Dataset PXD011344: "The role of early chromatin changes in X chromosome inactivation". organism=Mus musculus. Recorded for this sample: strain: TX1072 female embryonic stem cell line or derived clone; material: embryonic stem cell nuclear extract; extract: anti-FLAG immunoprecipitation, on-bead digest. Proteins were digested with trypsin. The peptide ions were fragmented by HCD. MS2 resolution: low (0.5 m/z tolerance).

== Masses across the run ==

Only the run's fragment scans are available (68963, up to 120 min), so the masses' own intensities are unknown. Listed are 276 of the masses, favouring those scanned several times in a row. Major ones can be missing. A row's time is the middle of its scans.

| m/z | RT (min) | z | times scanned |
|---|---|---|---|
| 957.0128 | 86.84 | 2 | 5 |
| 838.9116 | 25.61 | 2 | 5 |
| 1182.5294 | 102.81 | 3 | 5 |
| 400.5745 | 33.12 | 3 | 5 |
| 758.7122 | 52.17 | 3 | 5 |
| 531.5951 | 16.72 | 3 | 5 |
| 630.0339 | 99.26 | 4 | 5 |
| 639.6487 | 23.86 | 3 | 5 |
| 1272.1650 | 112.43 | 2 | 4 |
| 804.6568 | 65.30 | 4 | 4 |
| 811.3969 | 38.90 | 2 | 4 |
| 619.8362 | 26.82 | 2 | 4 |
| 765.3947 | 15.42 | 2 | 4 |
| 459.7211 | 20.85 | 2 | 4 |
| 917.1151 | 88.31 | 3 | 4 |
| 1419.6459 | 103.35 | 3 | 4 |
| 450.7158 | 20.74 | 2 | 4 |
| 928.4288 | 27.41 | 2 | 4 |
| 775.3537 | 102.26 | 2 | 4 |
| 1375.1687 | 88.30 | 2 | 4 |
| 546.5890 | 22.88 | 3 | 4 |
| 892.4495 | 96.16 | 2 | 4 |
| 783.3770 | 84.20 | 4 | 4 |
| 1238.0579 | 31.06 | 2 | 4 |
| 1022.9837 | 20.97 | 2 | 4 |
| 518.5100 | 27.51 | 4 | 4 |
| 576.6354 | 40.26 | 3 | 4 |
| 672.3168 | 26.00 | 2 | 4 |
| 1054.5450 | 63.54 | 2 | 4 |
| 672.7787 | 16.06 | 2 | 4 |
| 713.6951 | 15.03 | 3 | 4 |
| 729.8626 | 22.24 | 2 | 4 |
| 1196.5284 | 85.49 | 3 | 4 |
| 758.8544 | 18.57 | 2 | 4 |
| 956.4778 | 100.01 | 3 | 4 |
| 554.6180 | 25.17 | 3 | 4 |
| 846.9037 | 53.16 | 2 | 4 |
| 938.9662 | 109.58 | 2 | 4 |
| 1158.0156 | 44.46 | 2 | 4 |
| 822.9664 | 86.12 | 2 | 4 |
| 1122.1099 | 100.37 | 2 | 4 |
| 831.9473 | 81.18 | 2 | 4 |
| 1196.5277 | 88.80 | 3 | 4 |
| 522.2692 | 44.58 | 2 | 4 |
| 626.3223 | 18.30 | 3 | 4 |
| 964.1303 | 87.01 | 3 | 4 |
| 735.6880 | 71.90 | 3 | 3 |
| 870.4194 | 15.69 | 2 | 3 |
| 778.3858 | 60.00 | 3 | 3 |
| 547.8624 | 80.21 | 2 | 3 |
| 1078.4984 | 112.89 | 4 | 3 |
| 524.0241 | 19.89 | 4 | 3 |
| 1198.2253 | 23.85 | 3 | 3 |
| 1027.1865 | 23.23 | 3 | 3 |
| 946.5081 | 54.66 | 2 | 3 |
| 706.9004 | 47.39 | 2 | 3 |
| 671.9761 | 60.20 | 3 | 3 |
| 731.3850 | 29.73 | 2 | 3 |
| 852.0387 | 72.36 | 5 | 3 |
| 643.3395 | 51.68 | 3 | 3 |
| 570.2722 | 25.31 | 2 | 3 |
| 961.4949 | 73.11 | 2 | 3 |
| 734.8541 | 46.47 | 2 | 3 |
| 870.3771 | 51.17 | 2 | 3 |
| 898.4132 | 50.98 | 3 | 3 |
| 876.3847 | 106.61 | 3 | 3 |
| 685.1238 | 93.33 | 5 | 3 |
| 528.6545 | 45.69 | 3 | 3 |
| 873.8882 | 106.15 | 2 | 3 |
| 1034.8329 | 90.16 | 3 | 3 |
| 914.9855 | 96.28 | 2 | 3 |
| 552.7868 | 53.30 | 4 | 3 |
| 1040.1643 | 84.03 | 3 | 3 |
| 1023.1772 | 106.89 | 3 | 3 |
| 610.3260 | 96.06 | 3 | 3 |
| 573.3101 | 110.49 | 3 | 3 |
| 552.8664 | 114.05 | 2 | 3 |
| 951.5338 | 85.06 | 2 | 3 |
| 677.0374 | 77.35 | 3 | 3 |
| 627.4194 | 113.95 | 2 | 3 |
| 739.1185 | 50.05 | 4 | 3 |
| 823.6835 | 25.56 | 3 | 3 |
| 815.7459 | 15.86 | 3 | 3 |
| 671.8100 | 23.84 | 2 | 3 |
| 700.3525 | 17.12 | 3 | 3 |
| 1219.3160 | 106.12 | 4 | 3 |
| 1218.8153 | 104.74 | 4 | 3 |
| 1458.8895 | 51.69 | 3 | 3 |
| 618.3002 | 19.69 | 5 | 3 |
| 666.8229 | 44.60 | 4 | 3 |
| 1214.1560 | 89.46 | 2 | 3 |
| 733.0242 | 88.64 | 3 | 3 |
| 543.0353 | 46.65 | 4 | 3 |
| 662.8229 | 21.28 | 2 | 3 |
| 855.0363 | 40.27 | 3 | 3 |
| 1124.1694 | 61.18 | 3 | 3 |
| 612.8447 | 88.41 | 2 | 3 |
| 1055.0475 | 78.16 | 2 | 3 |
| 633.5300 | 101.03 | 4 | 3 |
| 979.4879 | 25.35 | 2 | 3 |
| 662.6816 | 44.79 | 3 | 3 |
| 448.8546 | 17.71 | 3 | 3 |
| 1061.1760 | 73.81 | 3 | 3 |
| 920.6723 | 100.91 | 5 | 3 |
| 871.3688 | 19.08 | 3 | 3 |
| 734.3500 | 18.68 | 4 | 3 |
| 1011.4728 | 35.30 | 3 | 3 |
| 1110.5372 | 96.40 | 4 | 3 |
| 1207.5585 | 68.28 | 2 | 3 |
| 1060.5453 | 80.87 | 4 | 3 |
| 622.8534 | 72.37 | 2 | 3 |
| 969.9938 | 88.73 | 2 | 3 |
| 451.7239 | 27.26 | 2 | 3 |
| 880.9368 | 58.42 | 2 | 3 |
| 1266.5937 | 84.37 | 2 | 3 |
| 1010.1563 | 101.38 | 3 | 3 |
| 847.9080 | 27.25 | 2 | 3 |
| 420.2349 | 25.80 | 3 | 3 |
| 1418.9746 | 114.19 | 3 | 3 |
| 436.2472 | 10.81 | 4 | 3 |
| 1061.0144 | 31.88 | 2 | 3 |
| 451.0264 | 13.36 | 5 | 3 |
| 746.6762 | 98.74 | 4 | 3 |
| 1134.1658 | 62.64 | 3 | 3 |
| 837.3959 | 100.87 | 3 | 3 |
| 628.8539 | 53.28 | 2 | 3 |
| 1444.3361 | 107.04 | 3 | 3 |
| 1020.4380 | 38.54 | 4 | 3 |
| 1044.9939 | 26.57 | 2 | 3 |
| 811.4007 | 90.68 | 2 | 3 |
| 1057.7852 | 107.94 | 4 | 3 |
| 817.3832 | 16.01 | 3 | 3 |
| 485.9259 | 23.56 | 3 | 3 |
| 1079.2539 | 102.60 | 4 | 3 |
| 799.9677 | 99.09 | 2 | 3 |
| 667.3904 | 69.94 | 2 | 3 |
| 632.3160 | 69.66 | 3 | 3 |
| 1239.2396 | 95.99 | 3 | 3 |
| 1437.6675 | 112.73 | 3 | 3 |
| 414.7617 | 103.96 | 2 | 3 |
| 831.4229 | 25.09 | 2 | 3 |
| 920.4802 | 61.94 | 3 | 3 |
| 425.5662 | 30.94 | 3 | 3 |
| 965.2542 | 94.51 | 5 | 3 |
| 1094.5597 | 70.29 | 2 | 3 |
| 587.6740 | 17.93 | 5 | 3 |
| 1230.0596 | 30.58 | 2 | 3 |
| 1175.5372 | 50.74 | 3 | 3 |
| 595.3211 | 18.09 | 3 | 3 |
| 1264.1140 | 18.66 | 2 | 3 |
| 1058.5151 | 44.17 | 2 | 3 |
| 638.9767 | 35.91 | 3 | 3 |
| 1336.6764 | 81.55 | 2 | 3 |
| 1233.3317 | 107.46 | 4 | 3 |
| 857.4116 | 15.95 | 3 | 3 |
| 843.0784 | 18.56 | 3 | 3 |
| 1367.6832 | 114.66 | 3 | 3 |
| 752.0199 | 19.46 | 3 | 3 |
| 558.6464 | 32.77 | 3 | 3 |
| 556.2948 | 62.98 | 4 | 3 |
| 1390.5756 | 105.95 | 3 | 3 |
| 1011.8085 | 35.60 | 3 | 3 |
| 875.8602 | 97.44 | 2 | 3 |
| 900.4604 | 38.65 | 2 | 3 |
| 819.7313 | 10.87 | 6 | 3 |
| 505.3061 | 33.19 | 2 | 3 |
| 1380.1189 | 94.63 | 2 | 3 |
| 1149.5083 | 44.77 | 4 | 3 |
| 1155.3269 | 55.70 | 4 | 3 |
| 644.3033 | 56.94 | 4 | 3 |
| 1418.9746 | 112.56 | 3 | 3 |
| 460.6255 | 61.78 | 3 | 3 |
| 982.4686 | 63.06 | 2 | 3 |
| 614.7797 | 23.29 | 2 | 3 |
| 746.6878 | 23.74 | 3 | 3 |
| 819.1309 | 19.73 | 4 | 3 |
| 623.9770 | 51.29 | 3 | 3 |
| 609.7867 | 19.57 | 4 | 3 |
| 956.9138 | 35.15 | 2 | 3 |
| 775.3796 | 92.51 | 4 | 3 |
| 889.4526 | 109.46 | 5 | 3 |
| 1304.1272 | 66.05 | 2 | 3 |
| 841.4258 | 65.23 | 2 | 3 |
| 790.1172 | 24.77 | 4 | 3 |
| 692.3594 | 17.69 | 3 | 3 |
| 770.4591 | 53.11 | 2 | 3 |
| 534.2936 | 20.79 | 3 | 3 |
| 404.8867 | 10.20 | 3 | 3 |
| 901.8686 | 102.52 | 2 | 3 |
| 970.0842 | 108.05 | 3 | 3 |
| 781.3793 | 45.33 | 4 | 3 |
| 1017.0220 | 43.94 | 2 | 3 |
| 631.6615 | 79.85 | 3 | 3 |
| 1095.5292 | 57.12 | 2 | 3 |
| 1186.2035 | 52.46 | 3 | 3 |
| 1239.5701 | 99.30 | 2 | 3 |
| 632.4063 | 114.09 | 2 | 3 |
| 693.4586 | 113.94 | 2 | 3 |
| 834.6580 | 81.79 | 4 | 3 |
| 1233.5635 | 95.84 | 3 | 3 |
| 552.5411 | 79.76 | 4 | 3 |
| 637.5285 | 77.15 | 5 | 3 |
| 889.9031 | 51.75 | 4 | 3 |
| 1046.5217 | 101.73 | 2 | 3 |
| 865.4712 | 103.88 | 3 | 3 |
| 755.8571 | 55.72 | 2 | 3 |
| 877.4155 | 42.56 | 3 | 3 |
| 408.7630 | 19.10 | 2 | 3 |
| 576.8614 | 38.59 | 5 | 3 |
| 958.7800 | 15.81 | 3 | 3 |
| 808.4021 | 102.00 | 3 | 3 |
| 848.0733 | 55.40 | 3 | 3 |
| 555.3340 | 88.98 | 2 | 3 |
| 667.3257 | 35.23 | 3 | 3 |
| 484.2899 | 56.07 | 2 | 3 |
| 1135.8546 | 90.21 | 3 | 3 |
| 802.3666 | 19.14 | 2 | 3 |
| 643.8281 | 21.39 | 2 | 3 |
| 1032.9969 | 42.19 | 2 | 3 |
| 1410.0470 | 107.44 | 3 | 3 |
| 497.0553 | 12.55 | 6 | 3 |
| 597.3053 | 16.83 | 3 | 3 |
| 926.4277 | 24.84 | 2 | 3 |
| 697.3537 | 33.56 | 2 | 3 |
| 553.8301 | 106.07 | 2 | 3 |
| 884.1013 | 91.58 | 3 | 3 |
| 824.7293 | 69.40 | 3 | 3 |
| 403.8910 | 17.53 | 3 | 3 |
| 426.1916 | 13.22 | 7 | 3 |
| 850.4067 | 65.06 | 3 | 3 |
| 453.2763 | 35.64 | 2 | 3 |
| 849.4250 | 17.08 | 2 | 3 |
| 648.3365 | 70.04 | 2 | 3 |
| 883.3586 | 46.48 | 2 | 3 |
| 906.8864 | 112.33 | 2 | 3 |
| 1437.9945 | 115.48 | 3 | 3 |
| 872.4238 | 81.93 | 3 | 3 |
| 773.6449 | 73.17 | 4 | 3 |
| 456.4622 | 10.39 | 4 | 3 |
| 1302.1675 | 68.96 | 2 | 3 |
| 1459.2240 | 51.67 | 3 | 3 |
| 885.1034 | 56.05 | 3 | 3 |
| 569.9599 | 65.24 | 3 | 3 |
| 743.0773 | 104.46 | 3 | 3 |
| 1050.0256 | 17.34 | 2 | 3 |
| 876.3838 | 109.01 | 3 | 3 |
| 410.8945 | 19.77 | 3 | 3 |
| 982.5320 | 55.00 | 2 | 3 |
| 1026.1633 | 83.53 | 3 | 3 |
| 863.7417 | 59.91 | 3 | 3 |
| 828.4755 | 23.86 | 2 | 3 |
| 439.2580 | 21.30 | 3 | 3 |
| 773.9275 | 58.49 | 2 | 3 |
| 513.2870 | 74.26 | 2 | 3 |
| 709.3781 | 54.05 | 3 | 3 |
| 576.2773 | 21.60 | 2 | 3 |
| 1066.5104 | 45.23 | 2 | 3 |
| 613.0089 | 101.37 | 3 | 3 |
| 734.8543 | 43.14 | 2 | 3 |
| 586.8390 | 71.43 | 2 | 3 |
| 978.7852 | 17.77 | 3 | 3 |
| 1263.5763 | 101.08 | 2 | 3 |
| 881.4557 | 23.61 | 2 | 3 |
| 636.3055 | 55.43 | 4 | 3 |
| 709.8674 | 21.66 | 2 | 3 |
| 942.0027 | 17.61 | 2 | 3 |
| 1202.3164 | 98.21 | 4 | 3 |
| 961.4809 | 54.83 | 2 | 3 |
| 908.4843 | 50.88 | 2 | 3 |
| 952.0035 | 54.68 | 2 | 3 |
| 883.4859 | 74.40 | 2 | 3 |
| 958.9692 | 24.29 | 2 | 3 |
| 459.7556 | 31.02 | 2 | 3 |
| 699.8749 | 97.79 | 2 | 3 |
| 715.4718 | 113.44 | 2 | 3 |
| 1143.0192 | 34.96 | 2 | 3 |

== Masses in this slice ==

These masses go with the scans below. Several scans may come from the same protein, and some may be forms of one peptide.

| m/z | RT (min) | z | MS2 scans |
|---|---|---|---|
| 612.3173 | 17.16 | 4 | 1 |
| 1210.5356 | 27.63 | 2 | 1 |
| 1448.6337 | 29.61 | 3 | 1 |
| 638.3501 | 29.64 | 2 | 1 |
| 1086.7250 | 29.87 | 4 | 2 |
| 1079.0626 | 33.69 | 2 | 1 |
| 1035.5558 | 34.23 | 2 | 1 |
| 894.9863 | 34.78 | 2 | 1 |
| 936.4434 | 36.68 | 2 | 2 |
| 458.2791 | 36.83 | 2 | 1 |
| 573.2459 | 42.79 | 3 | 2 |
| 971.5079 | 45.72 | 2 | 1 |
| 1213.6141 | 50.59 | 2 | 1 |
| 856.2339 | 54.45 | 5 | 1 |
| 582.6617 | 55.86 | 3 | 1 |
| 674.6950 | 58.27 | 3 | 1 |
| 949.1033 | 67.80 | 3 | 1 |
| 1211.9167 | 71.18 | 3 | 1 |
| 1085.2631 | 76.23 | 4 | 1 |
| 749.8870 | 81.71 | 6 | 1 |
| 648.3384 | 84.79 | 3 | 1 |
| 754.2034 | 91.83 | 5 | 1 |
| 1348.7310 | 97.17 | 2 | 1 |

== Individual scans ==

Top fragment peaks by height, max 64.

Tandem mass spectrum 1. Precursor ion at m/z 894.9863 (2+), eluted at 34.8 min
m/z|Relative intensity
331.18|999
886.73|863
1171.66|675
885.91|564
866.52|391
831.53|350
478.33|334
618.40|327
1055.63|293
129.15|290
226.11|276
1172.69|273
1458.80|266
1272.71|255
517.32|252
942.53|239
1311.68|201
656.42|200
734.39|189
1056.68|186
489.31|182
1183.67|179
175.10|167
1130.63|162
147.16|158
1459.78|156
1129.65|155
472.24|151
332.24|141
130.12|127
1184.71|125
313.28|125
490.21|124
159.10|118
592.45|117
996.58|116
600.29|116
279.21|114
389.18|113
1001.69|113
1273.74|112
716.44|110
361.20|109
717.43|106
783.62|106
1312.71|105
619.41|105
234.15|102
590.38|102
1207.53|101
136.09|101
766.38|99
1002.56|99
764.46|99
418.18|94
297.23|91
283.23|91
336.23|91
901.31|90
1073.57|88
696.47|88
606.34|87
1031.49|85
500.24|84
Hits:
#1 KPAGYTPQVIQQFPSK	99%
Assigned peaks: 129.15 [y1-H2O]; 136.09 [immonium Y]; 147.16 [y1]; 226.11 [b2]; 234.15 [y2]; 279.21 [b3-H2O]; 297.23 [b3]; 313.28 [y3-H2O]; 331.18 [y3]; 336.23 [b4-H2O]; 478.33 [y4]; 489.31 [a5]; 500.24 [b5-NH3]; 517.32 [b5]; 590.38 [a6]; 592.45 [b11++]; 600.29 [b6-H2O]; 606.34 [y5]; 618.40 [b6]; 619.41 [b6 iso1]; 656.42 [b12++]; 716.44 [y6-H2O]; 734.39 [y6]; 885.91 [prec-H2O++]; 942.53 [b9]; 1055.63 [b10]; 1056.68 [b10 iso1]; 1171.66 [y10]; 1172.69 [y10 iso1]; 1183.67 [b11]; 1184.71 [b11 iso1]; 1272.71 [y11]; 1273.74 [y11 iso1]; 1311.68 [b12]; 1312.71 [b12 iso1]; 1458.80 [b13]; 1459.78 [b13 iso1]

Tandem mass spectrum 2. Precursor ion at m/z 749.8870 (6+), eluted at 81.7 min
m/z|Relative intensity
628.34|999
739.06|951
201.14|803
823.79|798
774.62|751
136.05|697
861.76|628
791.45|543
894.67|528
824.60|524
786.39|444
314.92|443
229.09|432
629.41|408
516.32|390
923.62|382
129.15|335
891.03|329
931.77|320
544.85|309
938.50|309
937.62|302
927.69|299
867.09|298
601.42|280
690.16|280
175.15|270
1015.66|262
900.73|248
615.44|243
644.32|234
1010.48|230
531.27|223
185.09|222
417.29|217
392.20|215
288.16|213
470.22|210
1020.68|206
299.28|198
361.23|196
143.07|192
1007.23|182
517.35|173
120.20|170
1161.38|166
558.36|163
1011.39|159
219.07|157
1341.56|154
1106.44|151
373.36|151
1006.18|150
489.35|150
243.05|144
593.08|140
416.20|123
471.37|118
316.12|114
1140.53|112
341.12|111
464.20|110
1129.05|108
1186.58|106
Hits: no peptide assigned

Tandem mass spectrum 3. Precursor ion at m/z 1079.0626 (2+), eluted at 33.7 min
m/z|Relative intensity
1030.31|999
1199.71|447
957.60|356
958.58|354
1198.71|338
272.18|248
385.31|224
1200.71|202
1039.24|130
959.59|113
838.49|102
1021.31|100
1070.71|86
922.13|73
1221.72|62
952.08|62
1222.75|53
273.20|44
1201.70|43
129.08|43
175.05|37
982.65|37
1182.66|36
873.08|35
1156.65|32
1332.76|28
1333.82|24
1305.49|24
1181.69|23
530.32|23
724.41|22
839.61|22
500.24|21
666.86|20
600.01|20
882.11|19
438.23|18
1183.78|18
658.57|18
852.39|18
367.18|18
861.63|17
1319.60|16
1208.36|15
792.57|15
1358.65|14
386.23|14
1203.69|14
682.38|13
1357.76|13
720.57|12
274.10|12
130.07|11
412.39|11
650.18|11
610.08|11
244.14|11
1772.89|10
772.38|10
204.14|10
Hits:
#1 SVKPQLAQGRSS[Phospho]PQLDPLR	75%
#2 SVKPQLAQGRS[Phospho]SPQLDPLR	10%
The peaks do not settle the modification site.
Assigned peaks for the first candidate: 175.05 [y1]; 385.31 [y3]; 386.23 [y3 iso1]; 500.24 [y4]; 838.49 [y7]; 839.61 [y7 iso1]; 873.08 [y16-H3PO4++]; 922.13 [y16++]; 1030.31 [prec-H3PO4++]; 1221.72 [b12-H3PO4]; 1222.75 [b12-H3PO4 iso1]; 1305.49 [y11]; 1772.89 [b16]

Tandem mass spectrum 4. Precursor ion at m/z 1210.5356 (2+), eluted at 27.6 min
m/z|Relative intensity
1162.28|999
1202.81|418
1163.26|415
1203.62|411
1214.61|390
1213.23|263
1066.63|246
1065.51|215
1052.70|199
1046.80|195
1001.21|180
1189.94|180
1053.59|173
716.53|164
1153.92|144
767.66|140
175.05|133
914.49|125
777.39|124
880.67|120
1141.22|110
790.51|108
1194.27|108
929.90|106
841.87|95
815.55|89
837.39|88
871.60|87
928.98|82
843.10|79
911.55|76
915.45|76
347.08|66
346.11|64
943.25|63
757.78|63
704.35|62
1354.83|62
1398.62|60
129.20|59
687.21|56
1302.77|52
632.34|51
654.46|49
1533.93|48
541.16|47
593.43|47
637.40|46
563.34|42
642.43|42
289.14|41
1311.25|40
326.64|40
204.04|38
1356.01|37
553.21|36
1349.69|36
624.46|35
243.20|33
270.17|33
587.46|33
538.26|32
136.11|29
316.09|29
Hits:
#1 IAYQSSASPPDS[Phospho]APGSVANGHGGGR	60%
#2 IAYQSSAS[Phospho]PPDSAPGSVANGHGGGR	20%
The peaks do not settle the modification site.
Assigned peaks for the first candidate: 136.11 [immonium Y]; 175.05 [y1]; 289.14 [y3]; 346.11 [y4]; 563.34 [b5]; 632.34 [b6-H2O]; 637.40 [y7-NH3]; 654.46 [y7]; 704.35 [b7-NH3]; 790.51 [b8-H2O]; 880.67 [y20-H3PO4++]; 911.55 [y10]; 1065.51 [y12]; 1066.63 [b22++]; 1153.92 [y24++]; 1354.83 [b14-H3PO4]; 1356.01 [b14-H3PO4 iso1]

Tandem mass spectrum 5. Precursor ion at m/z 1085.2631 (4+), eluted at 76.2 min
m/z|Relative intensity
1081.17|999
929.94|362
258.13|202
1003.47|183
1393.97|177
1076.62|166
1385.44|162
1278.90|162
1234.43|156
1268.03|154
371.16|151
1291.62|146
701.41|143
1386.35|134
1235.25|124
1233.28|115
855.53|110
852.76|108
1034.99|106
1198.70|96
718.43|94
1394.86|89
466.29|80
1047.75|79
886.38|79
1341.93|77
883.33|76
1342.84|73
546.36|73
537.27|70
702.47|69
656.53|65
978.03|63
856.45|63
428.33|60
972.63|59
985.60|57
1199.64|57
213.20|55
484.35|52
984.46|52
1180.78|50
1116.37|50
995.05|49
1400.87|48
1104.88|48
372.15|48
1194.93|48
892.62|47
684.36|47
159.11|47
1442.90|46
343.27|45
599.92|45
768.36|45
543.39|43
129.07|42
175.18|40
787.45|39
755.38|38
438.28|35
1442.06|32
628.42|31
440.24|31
Hits:
#1 EGAAHAFAQYNMDQFTPVKIEGYDDQVLITEHGDLGNSR with an M+1 precursor	85%
Assigned peaks: 159.11 [a2]; 175.18 [y1]; 258.13 [b3]; 428.33 [y8++]; 438.28 [a5]; 466.29 [b5]; 537.27 [b6]; 543.39 [y10++]; 546.36 [y5]; 599.92 [y11++]; 684.36 [b7]; 701.41 [y7-NH3]; 702.47 [y7-NH3 iso1]; 718.43 [y7]; 755.38 [b8]; 852.76 [y23+++]; 855.53 [y8]; 856.45 [y8 iso1]; 984.46 [y9]; 995.05 [y18++]; 1116.37 [y20++]; 1198.70 [y11]; 1199.64 [y11 iso1]; 1268.03 [y33+++]; 1291.62 [b12]

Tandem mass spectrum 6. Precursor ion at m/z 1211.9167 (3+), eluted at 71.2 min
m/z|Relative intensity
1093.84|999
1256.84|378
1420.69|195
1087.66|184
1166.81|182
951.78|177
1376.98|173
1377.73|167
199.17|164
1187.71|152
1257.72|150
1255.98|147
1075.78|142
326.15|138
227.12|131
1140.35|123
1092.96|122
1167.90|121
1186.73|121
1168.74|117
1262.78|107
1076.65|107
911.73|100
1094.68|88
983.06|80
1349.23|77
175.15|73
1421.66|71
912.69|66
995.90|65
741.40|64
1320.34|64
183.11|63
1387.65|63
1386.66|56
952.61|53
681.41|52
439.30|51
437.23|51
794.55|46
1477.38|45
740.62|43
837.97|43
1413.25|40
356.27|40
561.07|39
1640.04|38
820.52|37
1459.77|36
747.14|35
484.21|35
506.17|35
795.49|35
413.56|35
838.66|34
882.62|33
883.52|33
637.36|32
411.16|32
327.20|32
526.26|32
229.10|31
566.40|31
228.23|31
Hits:
#1 LLEPLDLSGGDEDEGEAAGGPRGDN[Deamidated]ASPSPSGTPLVR	80%
Assigned peaks: 175.15 [y1]; 199.17 [a2]; 227.12 [b2]; 356.27 [b3]; 484.21 [y4]; 566.40 [b5]; 681.41 [b6]; 794.55 [b7]; 911.73 [y19++]; 983.06 [y21++]; 1075.78 [y23++]; 1087.66 [y34-H2O+++]; 1093.84 [y34+++]; 1140.35 [y24++]; 1262.78 [y26++]; 1320.34 [y27++]; 1376.98 [y29++]; 1420.69 [y30++]; 1477.38 [y31++]; 1640.04 [y34++]

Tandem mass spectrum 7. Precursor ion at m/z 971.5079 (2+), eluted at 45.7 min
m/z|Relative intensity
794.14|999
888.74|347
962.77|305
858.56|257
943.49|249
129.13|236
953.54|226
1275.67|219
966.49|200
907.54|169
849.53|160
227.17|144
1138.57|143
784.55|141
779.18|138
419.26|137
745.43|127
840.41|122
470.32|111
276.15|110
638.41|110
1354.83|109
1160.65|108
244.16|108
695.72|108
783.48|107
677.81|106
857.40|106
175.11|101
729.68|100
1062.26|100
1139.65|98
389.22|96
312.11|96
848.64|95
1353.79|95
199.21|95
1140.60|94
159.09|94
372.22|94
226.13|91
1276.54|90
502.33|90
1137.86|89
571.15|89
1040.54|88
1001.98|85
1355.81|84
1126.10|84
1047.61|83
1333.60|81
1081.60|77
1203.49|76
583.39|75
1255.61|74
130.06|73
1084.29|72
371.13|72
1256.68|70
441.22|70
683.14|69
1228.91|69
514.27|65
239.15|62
Hits:
#1 LLEPVDHGKIEYEPFR	99%
Assigned peaks: 175.11 [y1]; 199.21 [a2]; 227.17 [b2]; 419.26 [y3]; 638.41 [y10++]; 745.43 [y12++]; 794.14 [y13++]; 840.41 [y6]; 858.56 [y14++]; 953.54 [y7]; 962.77 [prec-H2O++]; 1081.60 [y8]; 1138.57 [y9]; 1139.65 [y9 iso1]; 1275.67 [y10]; 1276.54 [y10 iso1]

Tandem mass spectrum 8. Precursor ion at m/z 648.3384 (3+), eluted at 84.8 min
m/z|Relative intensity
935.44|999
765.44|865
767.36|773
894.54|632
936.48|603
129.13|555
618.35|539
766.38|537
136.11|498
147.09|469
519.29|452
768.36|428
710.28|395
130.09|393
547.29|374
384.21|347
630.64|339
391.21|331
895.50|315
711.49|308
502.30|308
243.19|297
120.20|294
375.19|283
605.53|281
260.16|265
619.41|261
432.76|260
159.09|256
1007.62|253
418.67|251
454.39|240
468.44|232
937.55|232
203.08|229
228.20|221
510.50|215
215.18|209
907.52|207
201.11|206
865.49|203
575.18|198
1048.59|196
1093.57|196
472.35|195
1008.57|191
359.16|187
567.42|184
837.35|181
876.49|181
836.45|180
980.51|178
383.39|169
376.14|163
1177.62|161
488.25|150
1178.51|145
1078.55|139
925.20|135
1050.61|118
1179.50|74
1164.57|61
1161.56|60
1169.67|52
Hits: unidentified

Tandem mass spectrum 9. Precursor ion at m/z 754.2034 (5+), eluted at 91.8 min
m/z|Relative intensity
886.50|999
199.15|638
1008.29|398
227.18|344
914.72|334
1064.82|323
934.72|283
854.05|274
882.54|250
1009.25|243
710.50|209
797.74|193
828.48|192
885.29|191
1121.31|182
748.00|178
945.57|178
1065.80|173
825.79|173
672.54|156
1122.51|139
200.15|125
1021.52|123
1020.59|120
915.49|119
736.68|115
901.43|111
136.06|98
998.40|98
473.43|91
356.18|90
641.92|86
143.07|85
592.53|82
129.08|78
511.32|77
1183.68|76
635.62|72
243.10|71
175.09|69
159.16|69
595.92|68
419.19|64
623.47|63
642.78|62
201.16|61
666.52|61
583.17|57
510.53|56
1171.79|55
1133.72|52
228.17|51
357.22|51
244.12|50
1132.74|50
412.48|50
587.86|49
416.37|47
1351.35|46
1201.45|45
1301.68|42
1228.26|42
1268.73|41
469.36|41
Hits:
#1 LLELLGHYQESGSVIIFVDKQEHADGLLKDLMR	90%
Assigned peaks: 136.06 [immonium Y]; 175.09 [y1]; 199.15 [a2]; 227.18 [b2]; 356.18 [b3]; 419.19 [y3]; 469.36 [b4]; 473.43 [y8++]; 623.47 [y16+++]; 672.54 [y17+++]; 748.00 [y19+++]; 885.29 [y15++]; 934.72 [y16++]; 945.57 [y8]; 1008.29 [y17++]; 1064.82 [y18++]; 1121.31 [y19++]; 1268.73 [y11]

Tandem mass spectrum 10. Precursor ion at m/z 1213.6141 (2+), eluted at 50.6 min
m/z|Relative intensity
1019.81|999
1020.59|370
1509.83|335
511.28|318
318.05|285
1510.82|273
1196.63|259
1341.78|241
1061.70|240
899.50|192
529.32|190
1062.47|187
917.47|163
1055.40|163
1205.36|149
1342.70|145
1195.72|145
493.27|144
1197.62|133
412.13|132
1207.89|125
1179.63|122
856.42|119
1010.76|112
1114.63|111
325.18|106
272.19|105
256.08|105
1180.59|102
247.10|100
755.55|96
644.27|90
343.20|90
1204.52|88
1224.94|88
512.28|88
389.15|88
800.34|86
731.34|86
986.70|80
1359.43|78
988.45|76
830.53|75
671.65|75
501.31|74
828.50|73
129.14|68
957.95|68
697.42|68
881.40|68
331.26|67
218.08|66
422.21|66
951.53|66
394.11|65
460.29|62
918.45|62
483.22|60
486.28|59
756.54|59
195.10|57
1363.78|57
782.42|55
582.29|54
Hits:
#1 DMAAPGTSSVPAPTAGNAEKLEIAK	99%
Assigned peaks: 129.14 [y1-H2O]; 218.08 [y2]; 247.10 [b2]; 318.05 [b3]; 331.26 [y3]; 389.15 [b4]; 460.29 [y4]; 486.28 [b5]; 644.27 [b7]; 671.65 [y13++]; 731.34 [b8]; 755.55 [y15++]; 800.34 [b9-H2O]; 830.53 [y7]; 899.50 [b10-H2O]; 917.47 [b10]; 918.45 [b10 iso1]; 1010.76 [y21-H2O++]; 1019.81 [y21++]; 1055.40 [y22++ or y10-NH3]; 1204.52 [prec-H2O++]; 1341.78 [y13]; 1342.70 [y13 iso1]; 1509.83 [y15]; 1510.82 [y15 iso1]

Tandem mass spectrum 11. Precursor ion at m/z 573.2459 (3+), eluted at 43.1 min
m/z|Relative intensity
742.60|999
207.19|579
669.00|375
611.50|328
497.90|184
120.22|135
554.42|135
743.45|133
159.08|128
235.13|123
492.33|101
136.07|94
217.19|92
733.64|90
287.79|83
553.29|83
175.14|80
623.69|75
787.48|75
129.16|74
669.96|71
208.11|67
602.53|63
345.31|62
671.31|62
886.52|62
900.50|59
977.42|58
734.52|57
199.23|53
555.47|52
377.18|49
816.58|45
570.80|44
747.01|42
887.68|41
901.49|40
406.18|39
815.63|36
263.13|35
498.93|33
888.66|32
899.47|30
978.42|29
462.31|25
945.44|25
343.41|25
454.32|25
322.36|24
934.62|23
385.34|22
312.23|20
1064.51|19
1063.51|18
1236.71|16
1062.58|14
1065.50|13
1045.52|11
Hits:
#1 SFFDNISCDDNRER	99%
Assigned peaks: 120.22 [immonium F]; 175.14 [y1]; 207.19 [a2]; 217.19 [b2-H2O]; 235.13 [b2]; 287.79 [y4++]; 345.31 [y5++]; 406.18 [b7++]; 454.32 [y7++]; 497.90 [y8++]; 554.42 [y9++]; 611.50 [y10++]; 669.00 [y11++]; 671.31 [y5-H2O]; 733.64 [y12-H2O++ or y12-NH3++]; 742.60 [y12++]; 977.42 [y8-NH3]; 978.42 [y8-NH3 iso1]

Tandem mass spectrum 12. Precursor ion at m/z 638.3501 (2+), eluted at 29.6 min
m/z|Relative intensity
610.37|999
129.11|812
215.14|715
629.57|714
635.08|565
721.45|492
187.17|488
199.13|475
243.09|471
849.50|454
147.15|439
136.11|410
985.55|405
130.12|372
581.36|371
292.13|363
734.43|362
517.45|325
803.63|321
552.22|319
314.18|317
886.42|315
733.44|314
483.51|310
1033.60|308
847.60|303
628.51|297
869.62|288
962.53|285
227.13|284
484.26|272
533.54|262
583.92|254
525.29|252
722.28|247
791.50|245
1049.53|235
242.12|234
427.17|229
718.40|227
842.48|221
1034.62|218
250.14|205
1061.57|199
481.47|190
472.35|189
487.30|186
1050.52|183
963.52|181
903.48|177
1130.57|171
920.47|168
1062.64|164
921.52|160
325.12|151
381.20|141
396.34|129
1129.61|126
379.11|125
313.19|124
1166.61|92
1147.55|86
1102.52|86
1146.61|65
Hits:
#1 ELALQITKECK	98%
Assigned peaks: 129.11 [y1-H2O]; 147.15 [y1]; 215.14 [a2]; 243.09 [b2]; 250.14 [y2]; 314.18 [b3]; 379.11 [y3]; 427.17 [b4]; 517.45 [y9++]; 629.57 [prec-H2O++]; 721.45 [y6]; 722.28 [y6 iso1]; 849.50 [y7]; 869.62 [a8]; 962.53 [y8]; 963.52 [y8 iso1]; 1033.60 [y9]; 1034.62 [y9 iso1]; 1129.61 [b10]; 1146.61 [y10]

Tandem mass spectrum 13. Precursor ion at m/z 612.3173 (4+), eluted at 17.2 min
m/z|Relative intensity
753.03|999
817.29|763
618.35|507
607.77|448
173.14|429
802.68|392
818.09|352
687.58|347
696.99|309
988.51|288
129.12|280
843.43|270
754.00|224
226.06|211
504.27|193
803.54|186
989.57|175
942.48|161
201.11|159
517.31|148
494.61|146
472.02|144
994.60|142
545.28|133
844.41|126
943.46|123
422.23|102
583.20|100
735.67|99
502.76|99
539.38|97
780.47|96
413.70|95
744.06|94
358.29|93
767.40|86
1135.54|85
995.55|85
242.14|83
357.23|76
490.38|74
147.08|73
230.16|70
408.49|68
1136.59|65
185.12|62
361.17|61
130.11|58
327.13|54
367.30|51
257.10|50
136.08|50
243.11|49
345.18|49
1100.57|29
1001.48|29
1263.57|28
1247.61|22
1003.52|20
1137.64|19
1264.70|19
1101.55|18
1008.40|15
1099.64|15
Compared with scan 1, the neutral mass is about 657.28 Da heavier. Recurring here: that scan's b2, b5, b6, b9 and y1. Shifted by that mass: scan 1's y3 to 988.51 (y9 here), y4 to 1135.54 (y10 here), y5 to 1263.57 (y11 here).
Hits:
#1 KPAGYTPQVIQQFPSKGDHGYK	99%
Assigned peaks: 129.12 [y1-H2O]; 136.08 [immonium Y]; 147.08 [y1]; 226.06 [b2]; 358.29 [b7++]; 367.30 [y3]; 422.23 [b8++ or y11+++]; 472.02 [b9++]; 504.27 [y4]; 517.31 [b5]; 607.77 [prec-H2O++++]; 618.35 [b6]; 687.58 [y12-H2O++]; 744.06 [y13-H2O++]; 753.03 [y13++]; 802.68 [y14++]; 843.43 [b8]; 844.41 [b8 iso1]; 942.48 [b9]; 943.46 [b9 iso1]; 988.51 [y9]; 989.57 [y9 iso1]; 1135.54 [y10]; 1136.59 [y10 iso1]; 1263.57 [y11]; 1264.70 [y11 iso1]

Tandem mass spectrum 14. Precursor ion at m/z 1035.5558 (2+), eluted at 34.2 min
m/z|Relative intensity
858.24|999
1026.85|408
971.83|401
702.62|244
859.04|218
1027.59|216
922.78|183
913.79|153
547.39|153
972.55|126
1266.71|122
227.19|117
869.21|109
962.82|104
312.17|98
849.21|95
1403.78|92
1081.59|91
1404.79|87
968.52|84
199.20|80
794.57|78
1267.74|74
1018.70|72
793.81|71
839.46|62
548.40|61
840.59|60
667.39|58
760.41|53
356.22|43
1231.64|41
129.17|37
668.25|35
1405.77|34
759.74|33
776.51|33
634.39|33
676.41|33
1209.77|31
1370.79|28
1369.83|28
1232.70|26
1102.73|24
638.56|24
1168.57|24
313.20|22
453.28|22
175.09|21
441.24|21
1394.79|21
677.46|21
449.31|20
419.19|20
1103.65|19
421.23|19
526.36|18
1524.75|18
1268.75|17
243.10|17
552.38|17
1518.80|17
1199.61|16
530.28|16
Against scan 7, this peptide measures about 128.10 Da heavier. Shared peaks include that scan's b2. Moved by the same mass: scan 7's y3 to 547.39 (y4 here), y6 to 968.52 (y7 here), y7 to 1081.59 (y8 here), y8 to 1209.77 (y9 here), y9 to 1266.71 (y10 here).
Hits:
#1 LLEPVDHGKIEYEPFRK	99%
Assigned peaks: 129.17 [y1-H2O]; 199.20 [a2]; 227.19 [b2]; 356.22 [b3]; 453.28 [b4]; 547.39 [y4]; 548.40 [y4 iso1]; 552.38 [b5]; 667.39 [b6]; 676.41 [y5]; 702.62 [y11++]; 776.51 [a7]; 839.46 [y6]; 849.21 [y14-H2O++]; 858.24 [y14++]; 913.79 [y15-H2O++]; 922.78 [y15++]; 962.82 [b16++]; 968.52 [y7]; 972.55 [b9-NH3]; 1026.85 [prec-H2O++]; 1081.59 [y8]; 1102.73 [b10]; 1103.65 [b10 iso1]; 1209.77 [y9]; 1231.64 [b11]; 1232.70 [b11 iso1]; 1266.71 [y10]; 1267.74 [y10 iso1]; 1394.79 [b12]; 1403.78 [y11]; 1404.79 [y11 iso1]; 1518.80 [y12]

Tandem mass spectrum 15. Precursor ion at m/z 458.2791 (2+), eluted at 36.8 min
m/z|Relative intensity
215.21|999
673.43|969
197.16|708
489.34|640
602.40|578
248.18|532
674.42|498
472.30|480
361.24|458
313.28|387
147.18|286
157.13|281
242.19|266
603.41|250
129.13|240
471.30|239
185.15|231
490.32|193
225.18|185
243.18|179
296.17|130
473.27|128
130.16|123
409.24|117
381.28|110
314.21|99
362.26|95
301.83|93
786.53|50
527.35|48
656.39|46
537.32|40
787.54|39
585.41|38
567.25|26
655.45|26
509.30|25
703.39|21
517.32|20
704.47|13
Against scan 12, the neutral mass is about 360.14 Da lighter. The peaks in common include that scan's b2, b3 and y1. Moved by the same mass: scan 12's y6 to 361.24 (y3 here), y7 to 489.34 (y4 here), y8 to 602.40 (y5 here), y9 to 673.43 (y6 here), y10 to 786.53 (y7 here).
Hits:
#1 ELALQITK	99%
Assigned peaks: 129.13 [y1-H2O]; 147.18 [y1]; 215.21 [a2]; 225.18 [b2-H2O]; 243.18 [b2]; 248.18 [y2]; 296.17 [b3-H2O]; 301.83 [y5++]; 314.21 [b3]; 361.24 [y3]; 362.26 [y3 iso1]; 409.24 [b4-H2O]; 471.30 [y4-H2O]; 472.30 [y4-NH3]; 473.27 [y4-NH3 iso1]; 489.34 [y4]; 490.32 [y4 iso1]; 527.35 [a5]; 537.32 [b5-H2O]; 585.41 [y5-NH3]; 602.40 [y5]; 603.41 [y5 iso1]; 655.45 [y6-H2O]; 656.39 [y6-NH3]; 673.43 [y6]; 674.42 [y6 iso1]; 786.53 [y7]

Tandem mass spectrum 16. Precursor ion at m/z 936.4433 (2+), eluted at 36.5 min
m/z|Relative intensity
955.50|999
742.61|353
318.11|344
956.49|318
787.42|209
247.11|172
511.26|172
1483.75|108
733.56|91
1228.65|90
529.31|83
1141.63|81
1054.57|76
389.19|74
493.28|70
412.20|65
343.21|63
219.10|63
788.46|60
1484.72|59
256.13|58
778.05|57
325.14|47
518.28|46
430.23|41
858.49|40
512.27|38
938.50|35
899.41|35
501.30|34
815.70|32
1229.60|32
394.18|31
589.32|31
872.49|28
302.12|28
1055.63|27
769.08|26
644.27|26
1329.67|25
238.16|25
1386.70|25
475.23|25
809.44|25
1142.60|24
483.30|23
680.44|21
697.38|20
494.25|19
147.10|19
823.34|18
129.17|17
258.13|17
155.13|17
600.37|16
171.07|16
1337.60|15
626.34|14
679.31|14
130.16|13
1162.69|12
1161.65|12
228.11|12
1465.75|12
Against scan 10, this peptide measures about 554.34 Da lighter. Recurring here: scan 10's b2, b3, b4 and b7. Shifted by that mass, divided by the ion's charge: that scan's y13 to 787.42 (y8 here), y15 to 955.50 (y10 here), y21++ to 742.61 (y16++ here).
Hits:
#1 DMAAPGTSSVPAPTAGNAEK	99%
Assigned peaks: 129.17 [y1-H2O]; 147.10 [y1]; 219.10 [a2]; 247.11 [b2]; 258.13 [y2-H2O]; 318.11 [b3]; 389.19 [b4]; 501.30 [y5-NH3]; 518.28 [y5]; 589.32 [y6]; 644.27 [b7]; 733.56 [y16-H2O++]; 742.61 [y16++]; 778.05 [y17++]; 787.42 [y8]; 788.46 [y8 iso1]; 858.49 [y9]; 899.41 [b10-H2O]; 938.50 [y10-NH3]; 955.50 [y10]; 956.49 [y10 iso1]; 1054.57 [y11]; 1055.63 [y11 iso1]; 1141.63 [y12]; 1142.60 [y12 iso1]; 1228.65 [y13]; 1229.60 [y13 iso1]; 1329.67 [y14]; 1386.70 [y15]; 1465.75 [y16-H2O]; 1483.75 [y16]; 1484.72 [y16 iso1]

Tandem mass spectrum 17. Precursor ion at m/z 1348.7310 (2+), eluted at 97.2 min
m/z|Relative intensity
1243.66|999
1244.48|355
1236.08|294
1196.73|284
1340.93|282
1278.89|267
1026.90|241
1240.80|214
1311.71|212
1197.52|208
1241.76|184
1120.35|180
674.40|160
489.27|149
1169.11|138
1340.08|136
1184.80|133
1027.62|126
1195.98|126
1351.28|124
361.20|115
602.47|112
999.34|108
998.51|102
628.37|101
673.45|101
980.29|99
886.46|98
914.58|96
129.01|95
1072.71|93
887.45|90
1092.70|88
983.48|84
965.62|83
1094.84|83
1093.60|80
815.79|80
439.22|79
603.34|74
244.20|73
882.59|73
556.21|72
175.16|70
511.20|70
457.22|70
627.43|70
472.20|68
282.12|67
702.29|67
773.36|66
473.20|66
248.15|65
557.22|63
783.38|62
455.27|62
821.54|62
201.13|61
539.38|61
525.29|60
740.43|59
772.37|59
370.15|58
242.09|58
Against scan 15, the neutral mass is about 1780.90 Da heavier. Shared peaks include that scan's y2, y3, y4, y5 and y6.
Hits:
#1 SLEEGEGPIAVIMTPTRELALQITK	90%
Assigned peaks: 129.01 [y1-H2O]; 201.13 [b2]; 248.15 [y2]; 361.20 [y3]; 472.20 [y4-NH3]; 489.27 [y4]; 602.47 [y5]; 627.43 [b6-H2O]; 673.45 [y6]; 674.40 [a7]; 702.29 [b7]; 965.62 [b10-H2O]; 983.48 [b10]; 998.51 [y18++]; 1026.90 [y19++]; 1340.08 [prec-H2O++]

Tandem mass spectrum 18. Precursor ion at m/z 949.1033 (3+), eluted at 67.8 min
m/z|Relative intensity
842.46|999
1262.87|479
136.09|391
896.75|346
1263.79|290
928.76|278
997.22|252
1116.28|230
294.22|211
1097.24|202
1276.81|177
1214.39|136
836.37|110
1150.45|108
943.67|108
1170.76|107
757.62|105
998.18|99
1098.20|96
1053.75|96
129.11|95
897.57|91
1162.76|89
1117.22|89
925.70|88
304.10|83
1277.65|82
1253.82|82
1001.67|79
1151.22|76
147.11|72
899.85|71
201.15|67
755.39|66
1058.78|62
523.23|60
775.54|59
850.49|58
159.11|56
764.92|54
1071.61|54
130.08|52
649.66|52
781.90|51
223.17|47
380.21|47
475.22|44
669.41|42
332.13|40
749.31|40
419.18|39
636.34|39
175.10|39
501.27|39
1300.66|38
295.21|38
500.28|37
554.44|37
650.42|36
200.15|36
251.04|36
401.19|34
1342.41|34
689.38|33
Hits:
#1 ASYPCMSLHGGIDQYDRDSIINDFK	99%
Assigned peaks: 129.11 [y1-H2O]; 136.09 [immonium Y]; 147.11 [y1]; 159.11 [b2]; 294.22 [y2]; 304.10 [b3-H2O]; 401.19 [b4-H2O]; 419.18 [b4]; 523.23 [y4]; 554.44 [y9++]; 636.34 [y5]; 749.31 [y6]; 757.62 [y12++]; 836.37 [y7]; 842.46 [y22+++]; 896.75 [y23+++]; 899.85 [y15++]; 925.70 [y24+++]; 928.76 [y16++]; 997.22 [y17++]; 1053.75 [y18++]; 1097.24 [y19++]; 1162.76 [y20++]; 1214.39 [y21++]; 1253.82 [y22-H2O++]; 1262.87 [y22++]; 1276.81 [b23++]

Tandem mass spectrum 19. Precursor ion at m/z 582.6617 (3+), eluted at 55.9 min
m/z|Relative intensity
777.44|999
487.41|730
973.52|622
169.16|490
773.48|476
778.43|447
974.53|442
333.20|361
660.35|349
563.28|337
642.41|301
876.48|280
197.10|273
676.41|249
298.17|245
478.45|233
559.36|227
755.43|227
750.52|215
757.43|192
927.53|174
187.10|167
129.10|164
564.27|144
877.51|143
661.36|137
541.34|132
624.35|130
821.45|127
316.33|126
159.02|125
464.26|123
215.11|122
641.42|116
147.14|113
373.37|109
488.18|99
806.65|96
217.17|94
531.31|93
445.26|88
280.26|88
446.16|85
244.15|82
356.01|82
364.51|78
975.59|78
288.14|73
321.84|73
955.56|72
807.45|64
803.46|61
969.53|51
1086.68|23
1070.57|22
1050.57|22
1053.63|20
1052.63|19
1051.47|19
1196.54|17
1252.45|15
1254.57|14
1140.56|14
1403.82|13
Hits:
#1 ITKDTTLPVTLTEWK	99%
Assigned peaks: 129.10 [y1-H2O]; 147.14 [y1]; 159.02 [immonium W]; 187.10 [a2]; 197.10 [b2-H2O]; 215.11 [b2]; 280.26 [b5++]; 333.20 [y2]; 445.26 [y3-NH3]; 478.45 [y8-H2O++]; 487.41 [y8++]; 531.31 [a5]; 541.34 [b5-H2O]; 559.36 [b5]; 563.28 [y4]; 564.27 [y4 iso1]; 642.41 [b6-H2O or b12++]; 660.35 [b6]; 661.36 [b6 iso1]; 676.41 [y5]; 755.43 [b7-H2O]; 757.43 [y13-H2O++]; 773.48 [b7]; 777.44 [y6]; 778.43 [y6 iso1]; 876.48 [y7]; 877.51 [y7 iso1]; 955.56 [y8-H2O]; 969.53 [b9]; 973.52 [y8]; 974.53 [y8 iso1]; 1052.63 [b10-H2O]; 1053.63 [b10-NH3]; 1070.57 [b10]; 1086.68 [y9]; 1403.82 [y12]

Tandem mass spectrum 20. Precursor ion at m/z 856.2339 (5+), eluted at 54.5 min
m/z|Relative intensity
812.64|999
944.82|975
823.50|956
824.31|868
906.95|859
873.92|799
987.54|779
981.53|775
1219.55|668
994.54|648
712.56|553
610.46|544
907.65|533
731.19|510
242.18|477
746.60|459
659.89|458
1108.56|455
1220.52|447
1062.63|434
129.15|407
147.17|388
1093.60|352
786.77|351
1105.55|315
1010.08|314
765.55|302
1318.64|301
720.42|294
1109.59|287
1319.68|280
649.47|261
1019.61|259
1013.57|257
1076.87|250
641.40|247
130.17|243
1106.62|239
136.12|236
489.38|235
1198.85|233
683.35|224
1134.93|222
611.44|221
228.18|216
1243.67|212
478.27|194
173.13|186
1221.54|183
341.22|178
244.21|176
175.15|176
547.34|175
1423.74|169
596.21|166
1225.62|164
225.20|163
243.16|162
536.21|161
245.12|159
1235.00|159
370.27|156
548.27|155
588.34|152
Hits:
#1 IQVHYYEDGNVQLVSHKDVQDSVTVSNEVQTTKEFIK	99%
Assigned peaks: 129.15 [y1-H2O]; 136.12 [immonium Y]; 147.17 [y1]; 225.20 [b2-NH3]; 242.18 [b2]; 341.22 [b3]; 478.27 [b4]; 536.21 [y4]; 547.34 [y9++]; 610.46 [b10++]; 641.40 [b5]; 659.89 [b11++]; 712.56 [y12++]; 765.55 [y6]; 812.64 [y14++]; 823.50 [b21+++]; 873.92 [y23+++ or b15++]; 906.95 [y24+++]; 944.82 [y25+++]; 987.54 [y26+++]; 994.54 [y8]; 1076.87 [y19++]; 1093.60 [y9]; 1105.55 [b9]; 1106.62 [b9 iso1]; 1219.55 [b10]; 1220.52 [b10 iso1]; 1225.62 [b21-H2O++]; 1235.00 [b21++]; 1318.64 [b11]; 1423.74 [y12]

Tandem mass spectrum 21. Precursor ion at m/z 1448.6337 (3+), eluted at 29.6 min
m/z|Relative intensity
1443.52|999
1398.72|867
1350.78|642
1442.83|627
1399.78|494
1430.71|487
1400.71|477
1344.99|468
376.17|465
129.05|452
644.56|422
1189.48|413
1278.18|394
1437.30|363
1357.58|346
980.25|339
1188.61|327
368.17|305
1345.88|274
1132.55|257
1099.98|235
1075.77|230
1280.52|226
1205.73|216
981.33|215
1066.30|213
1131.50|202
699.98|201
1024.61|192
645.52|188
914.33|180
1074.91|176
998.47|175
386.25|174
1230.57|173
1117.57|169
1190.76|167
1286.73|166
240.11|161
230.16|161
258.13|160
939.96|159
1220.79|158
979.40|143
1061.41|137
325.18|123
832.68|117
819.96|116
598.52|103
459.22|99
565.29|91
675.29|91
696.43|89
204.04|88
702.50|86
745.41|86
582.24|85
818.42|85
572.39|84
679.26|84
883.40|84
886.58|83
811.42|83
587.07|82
Hits:
#1 QEKPVN[Deamidated]GEDKGDSGVDTQNSEGNADEEDPLGPNCYYDKTK	40%
#2 QEKPVNGEDKGDSGVDTQNSEGNADEEDPLGPNCYYDKTK with an M+1 precursor	25%
#3 QEKPVNGEDKGDSGVDTQNSEGN[Deamidated]ADEEDPLGPNCYYDKTK	5%
Assigned peaks for the first candidate: 129.05 [y1-H2O]; 230.16 [a2 or y2-H2O]; 240.11 [b2-H2O]; 258.13 [b2]; 368.17 [b3-H2O]; 376.17 [y3]; 386.25 [b3]; 565.29 [b5-NH3]; 582.24 [b5]; 679.26 [b6-H2O]; 696.43 [b20+++]; 699.98 [y12++]; 883.40 [b8]; 886.58 [y15++]; 979.40 [y17++]; 998.47 [b9]; 1131.50 [y9]; 1188.61 [y10]; 1220.79 [b24-H2O++]; 1278.18 [b25-H2O++]; 1280.52 [b12-H2O]; 1344.99 [y24++]; 1398.72 [y12]; 1399.78 [y12 iso1]

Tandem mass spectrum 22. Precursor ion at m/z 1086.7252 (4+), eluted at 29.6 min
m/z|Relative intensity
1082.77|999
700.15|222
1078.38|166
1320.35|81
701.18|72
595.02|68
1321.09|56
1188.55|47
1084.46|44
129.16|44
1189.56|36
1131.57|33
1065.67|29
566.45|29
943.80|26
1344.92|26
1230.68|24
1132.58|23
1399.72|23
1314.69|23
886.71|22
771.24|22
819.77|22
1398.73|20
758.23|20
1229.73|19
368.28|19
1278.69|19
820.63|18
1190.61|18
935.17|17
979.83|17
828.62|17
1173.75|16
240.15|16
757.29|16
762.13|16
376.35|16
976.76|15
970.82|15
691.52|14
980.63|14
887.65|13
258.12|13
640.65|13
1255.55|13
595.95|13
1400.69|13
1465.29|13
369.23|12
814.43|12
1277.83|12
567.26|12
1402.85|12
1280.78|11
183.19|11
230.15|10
Hits:
#1 QEKPVNGEDKGDSGVDTQNSEGNADEEDPLGPNCYYDKTK with an M+1 precursor	30%
#2 QEKPVN[Deamidated]GEDKGDSGVDTQNSEGNADEEDPLGPNCYYDKTK	20%
#3 QEKPVNGEDKGDSGVDTQNSEGN[Deamidated]ADEEDPLGPNCYYDKTK	15%
#4 QEKPVNGEDKGDSGVDTQN[Deamidated]SEGNADEEDPLGPNCYYDKTK	5%
Assigned peaks for the first candidate: 129.16 [y1-H2O]; 566.45 [y9++]; 595.02 [y10++]; 700.15 [y12++]; 758.23 [b22+++]; 771.24 [b15++]; 886.71 [y15++]; 943.80 [y16++]; 1131.57 [y9]; 1132.58 [y9 iso1]; 1188.55 [y10]; 1189.56 [y10 iso1]; 1320.35 [y37+++]; 1344.92 [y24++]; 1398.73 [y12]

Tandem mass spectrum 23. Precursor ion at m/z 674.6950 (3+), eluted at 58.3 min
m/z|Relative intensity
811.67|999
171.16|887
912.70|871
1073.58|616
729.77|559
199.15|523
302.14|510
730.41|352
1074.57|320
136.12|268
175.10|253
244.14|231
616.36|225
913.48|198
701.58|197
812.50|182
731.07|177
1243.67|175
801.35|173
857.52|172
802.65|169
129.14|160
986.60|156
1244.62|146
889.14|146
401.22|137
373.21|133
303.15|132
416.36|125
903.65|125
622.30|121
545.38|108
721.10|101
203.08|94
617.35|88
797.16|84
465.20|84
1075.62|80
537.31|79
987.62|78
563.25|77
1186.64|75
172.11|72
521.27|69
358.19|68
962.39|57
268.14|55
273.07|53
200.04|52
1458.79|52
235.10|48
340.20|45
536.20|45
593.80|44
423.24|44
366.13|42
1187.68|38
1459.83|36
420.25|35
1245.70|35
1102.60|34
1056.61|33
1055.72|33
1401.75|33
Hits:
#1 VVCVYGGTGISEQIAELKR	99%
Assigned peaks: 136.12 [immonium Y]; 171.16 [a2]; 175.10 [y1]; 199.15 [b2]; 273.07 [y4++]; 302.14 [b3]; 303.15 [y2]; 373.21 [a4]; 401.22 [b4]; 416.36 [y3]; 537.31 [y9++]; 545.38 [y4]; 593.80 [y10++]; 616.36 [y5]; 617.35 [y5 iso1]; 622.30 [y11++]; 701.58 [y13++]; 721.10 [y14-H2O++]; 729.77 [y14++]; 802.65 [y15-H2O++]; 811.67 [y15++]; 857.52 [y7]; 903.65 [y17-H2O++]; 912.70 [y17++]; 986.60 [y8]; 987.62 [y8 iso1]; 1056.61 [y9-NH3]; 1073.58 [y9]; 1074.57 [y9 iso1]; 1186.64 [y10]; 1187.68 [y10 iso1]; 1243.67 [y11]; 1244.62 [y11 iso1]; 1401.75 [y13]; 1458.79 [y14]; 1459.83 [y14 iso1]

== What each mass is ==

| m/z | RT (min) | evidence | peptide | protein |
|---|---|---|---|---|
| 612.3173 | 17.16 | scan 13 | KPAGYTPQVIQQFPSKGDHGYK | Dennd2c |
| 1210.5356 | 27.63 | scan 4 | IAYQSSASPPDS[Phospho]APGSVANGHGGGR (uncertain) | Ubap2, if the peptide is right |
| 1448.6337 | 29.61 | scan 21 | QEKPVN[Deamidated]GEDKGDSGVDTQNSEGNADEEDPLGPNCYYDKTK (only a guess) | Lsm14a, if the peptide is right |
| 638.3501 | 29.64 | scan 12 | ELALQITKECK | Ddx46 |
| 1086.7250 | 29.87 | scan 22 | QEKPVNGEDKGDSGVDTQNSEGNADEEDPLGPNCYYDKTK with an M+1 precursor (only a guess) | Lsm14a, if the peptide is right |
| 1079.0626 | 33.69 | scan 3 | SVKPQLAQGRSS[Phospho]PQLDPLR (site uncertain) | Lsm14a |
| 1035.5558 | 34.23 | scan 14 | LLEPVDHGKIEYEPFRK | Ddx46 |
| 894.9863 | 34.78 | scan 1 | KPAGYTPQVIQQFPSK | Dennd2c |
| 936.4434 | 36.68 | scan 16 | DMAAPGTSSVPAPTAGNAEK | Ddx46 |
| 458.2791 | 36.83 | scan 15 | ELALQITK | Ddx46 |
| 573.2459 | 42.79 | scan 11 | SFFDNISCDDNRER | Lsm14a |
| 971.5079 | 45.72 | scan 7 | LLEPVDHGKIEYEPFR | Ddx46 |
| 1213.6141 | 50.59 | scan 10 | DMAAPGTSSVPAPTAGNAEKLEIAK | Ddx46 |
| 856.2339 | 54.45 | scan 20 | IQVHYYEDGNVQLVSHKDVQDSVTVSNEVQTTKEFIK | Capza1 |
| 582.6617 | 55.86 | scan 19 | ITKDTTLPVTLTEWK | Dennd2c |
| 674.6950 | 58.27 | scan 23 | VVCVYGGTGISEQIAELKR | Ddx46 |
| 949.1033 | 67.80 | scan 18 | ASYPCMSLHGGIDQYDRDSIINDFK | Ddx46 |
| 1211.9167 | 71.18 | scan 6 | LLEPLDLSGGDEDEGEAAGGPRGDN[Deamidated]ASPSPSGTPLVR (uncertain) | Skic2, if the peptide is right |
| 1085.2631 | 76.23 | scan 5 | EGAAHAFAQYNMDQFTPVKIEGYDDQVLITEHGDLGNSR with an M+1 precursor | Capza1 |
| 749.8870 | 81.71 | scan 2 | no label | - |
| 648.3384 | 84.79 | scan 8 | no label | - |
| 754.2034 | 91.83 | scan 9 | LLELLGHYQESGSVIIFVDKQEHADGLLKDLMR | Ddx46 |
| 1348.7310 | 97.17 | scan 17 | SLEEGEGPIAVIMTPTRELALQITK | Ddx46 |

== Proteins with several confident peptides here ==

- Scans 1, 13 and 19: 3 peptides of DENN domain-containing protein 2C (Dennd2c, Q6P9P8). These scans cover residues 366-380 and 490-511 of its 914 residues.
- Scans 3 and 11: 2 peptides of Protein LSM14 homolog A (Lsm14a, Q8K2F8). These scans cover residues 172-190 and 367-380 of its 462 residues. Scans 21 and 22 may belong here too.
- Scans 5 and 20: 2 peptides of F-actin-capping protein subunit alpha-1 (Capza1, P47753). These scans cover residues 48-86 and 194-230 of its 286 residues.
- Scans 7, 9, 10, 12, 14, 15, 16, 17, 18 and 23: 10 peptides of Probable ATP-dependent RNA helicase DDX46 (Ddx46, Q569Z5). These scans cover residues 317-333, 439-466, 476-494, 609-666 and 829-853 of its 1032 residues.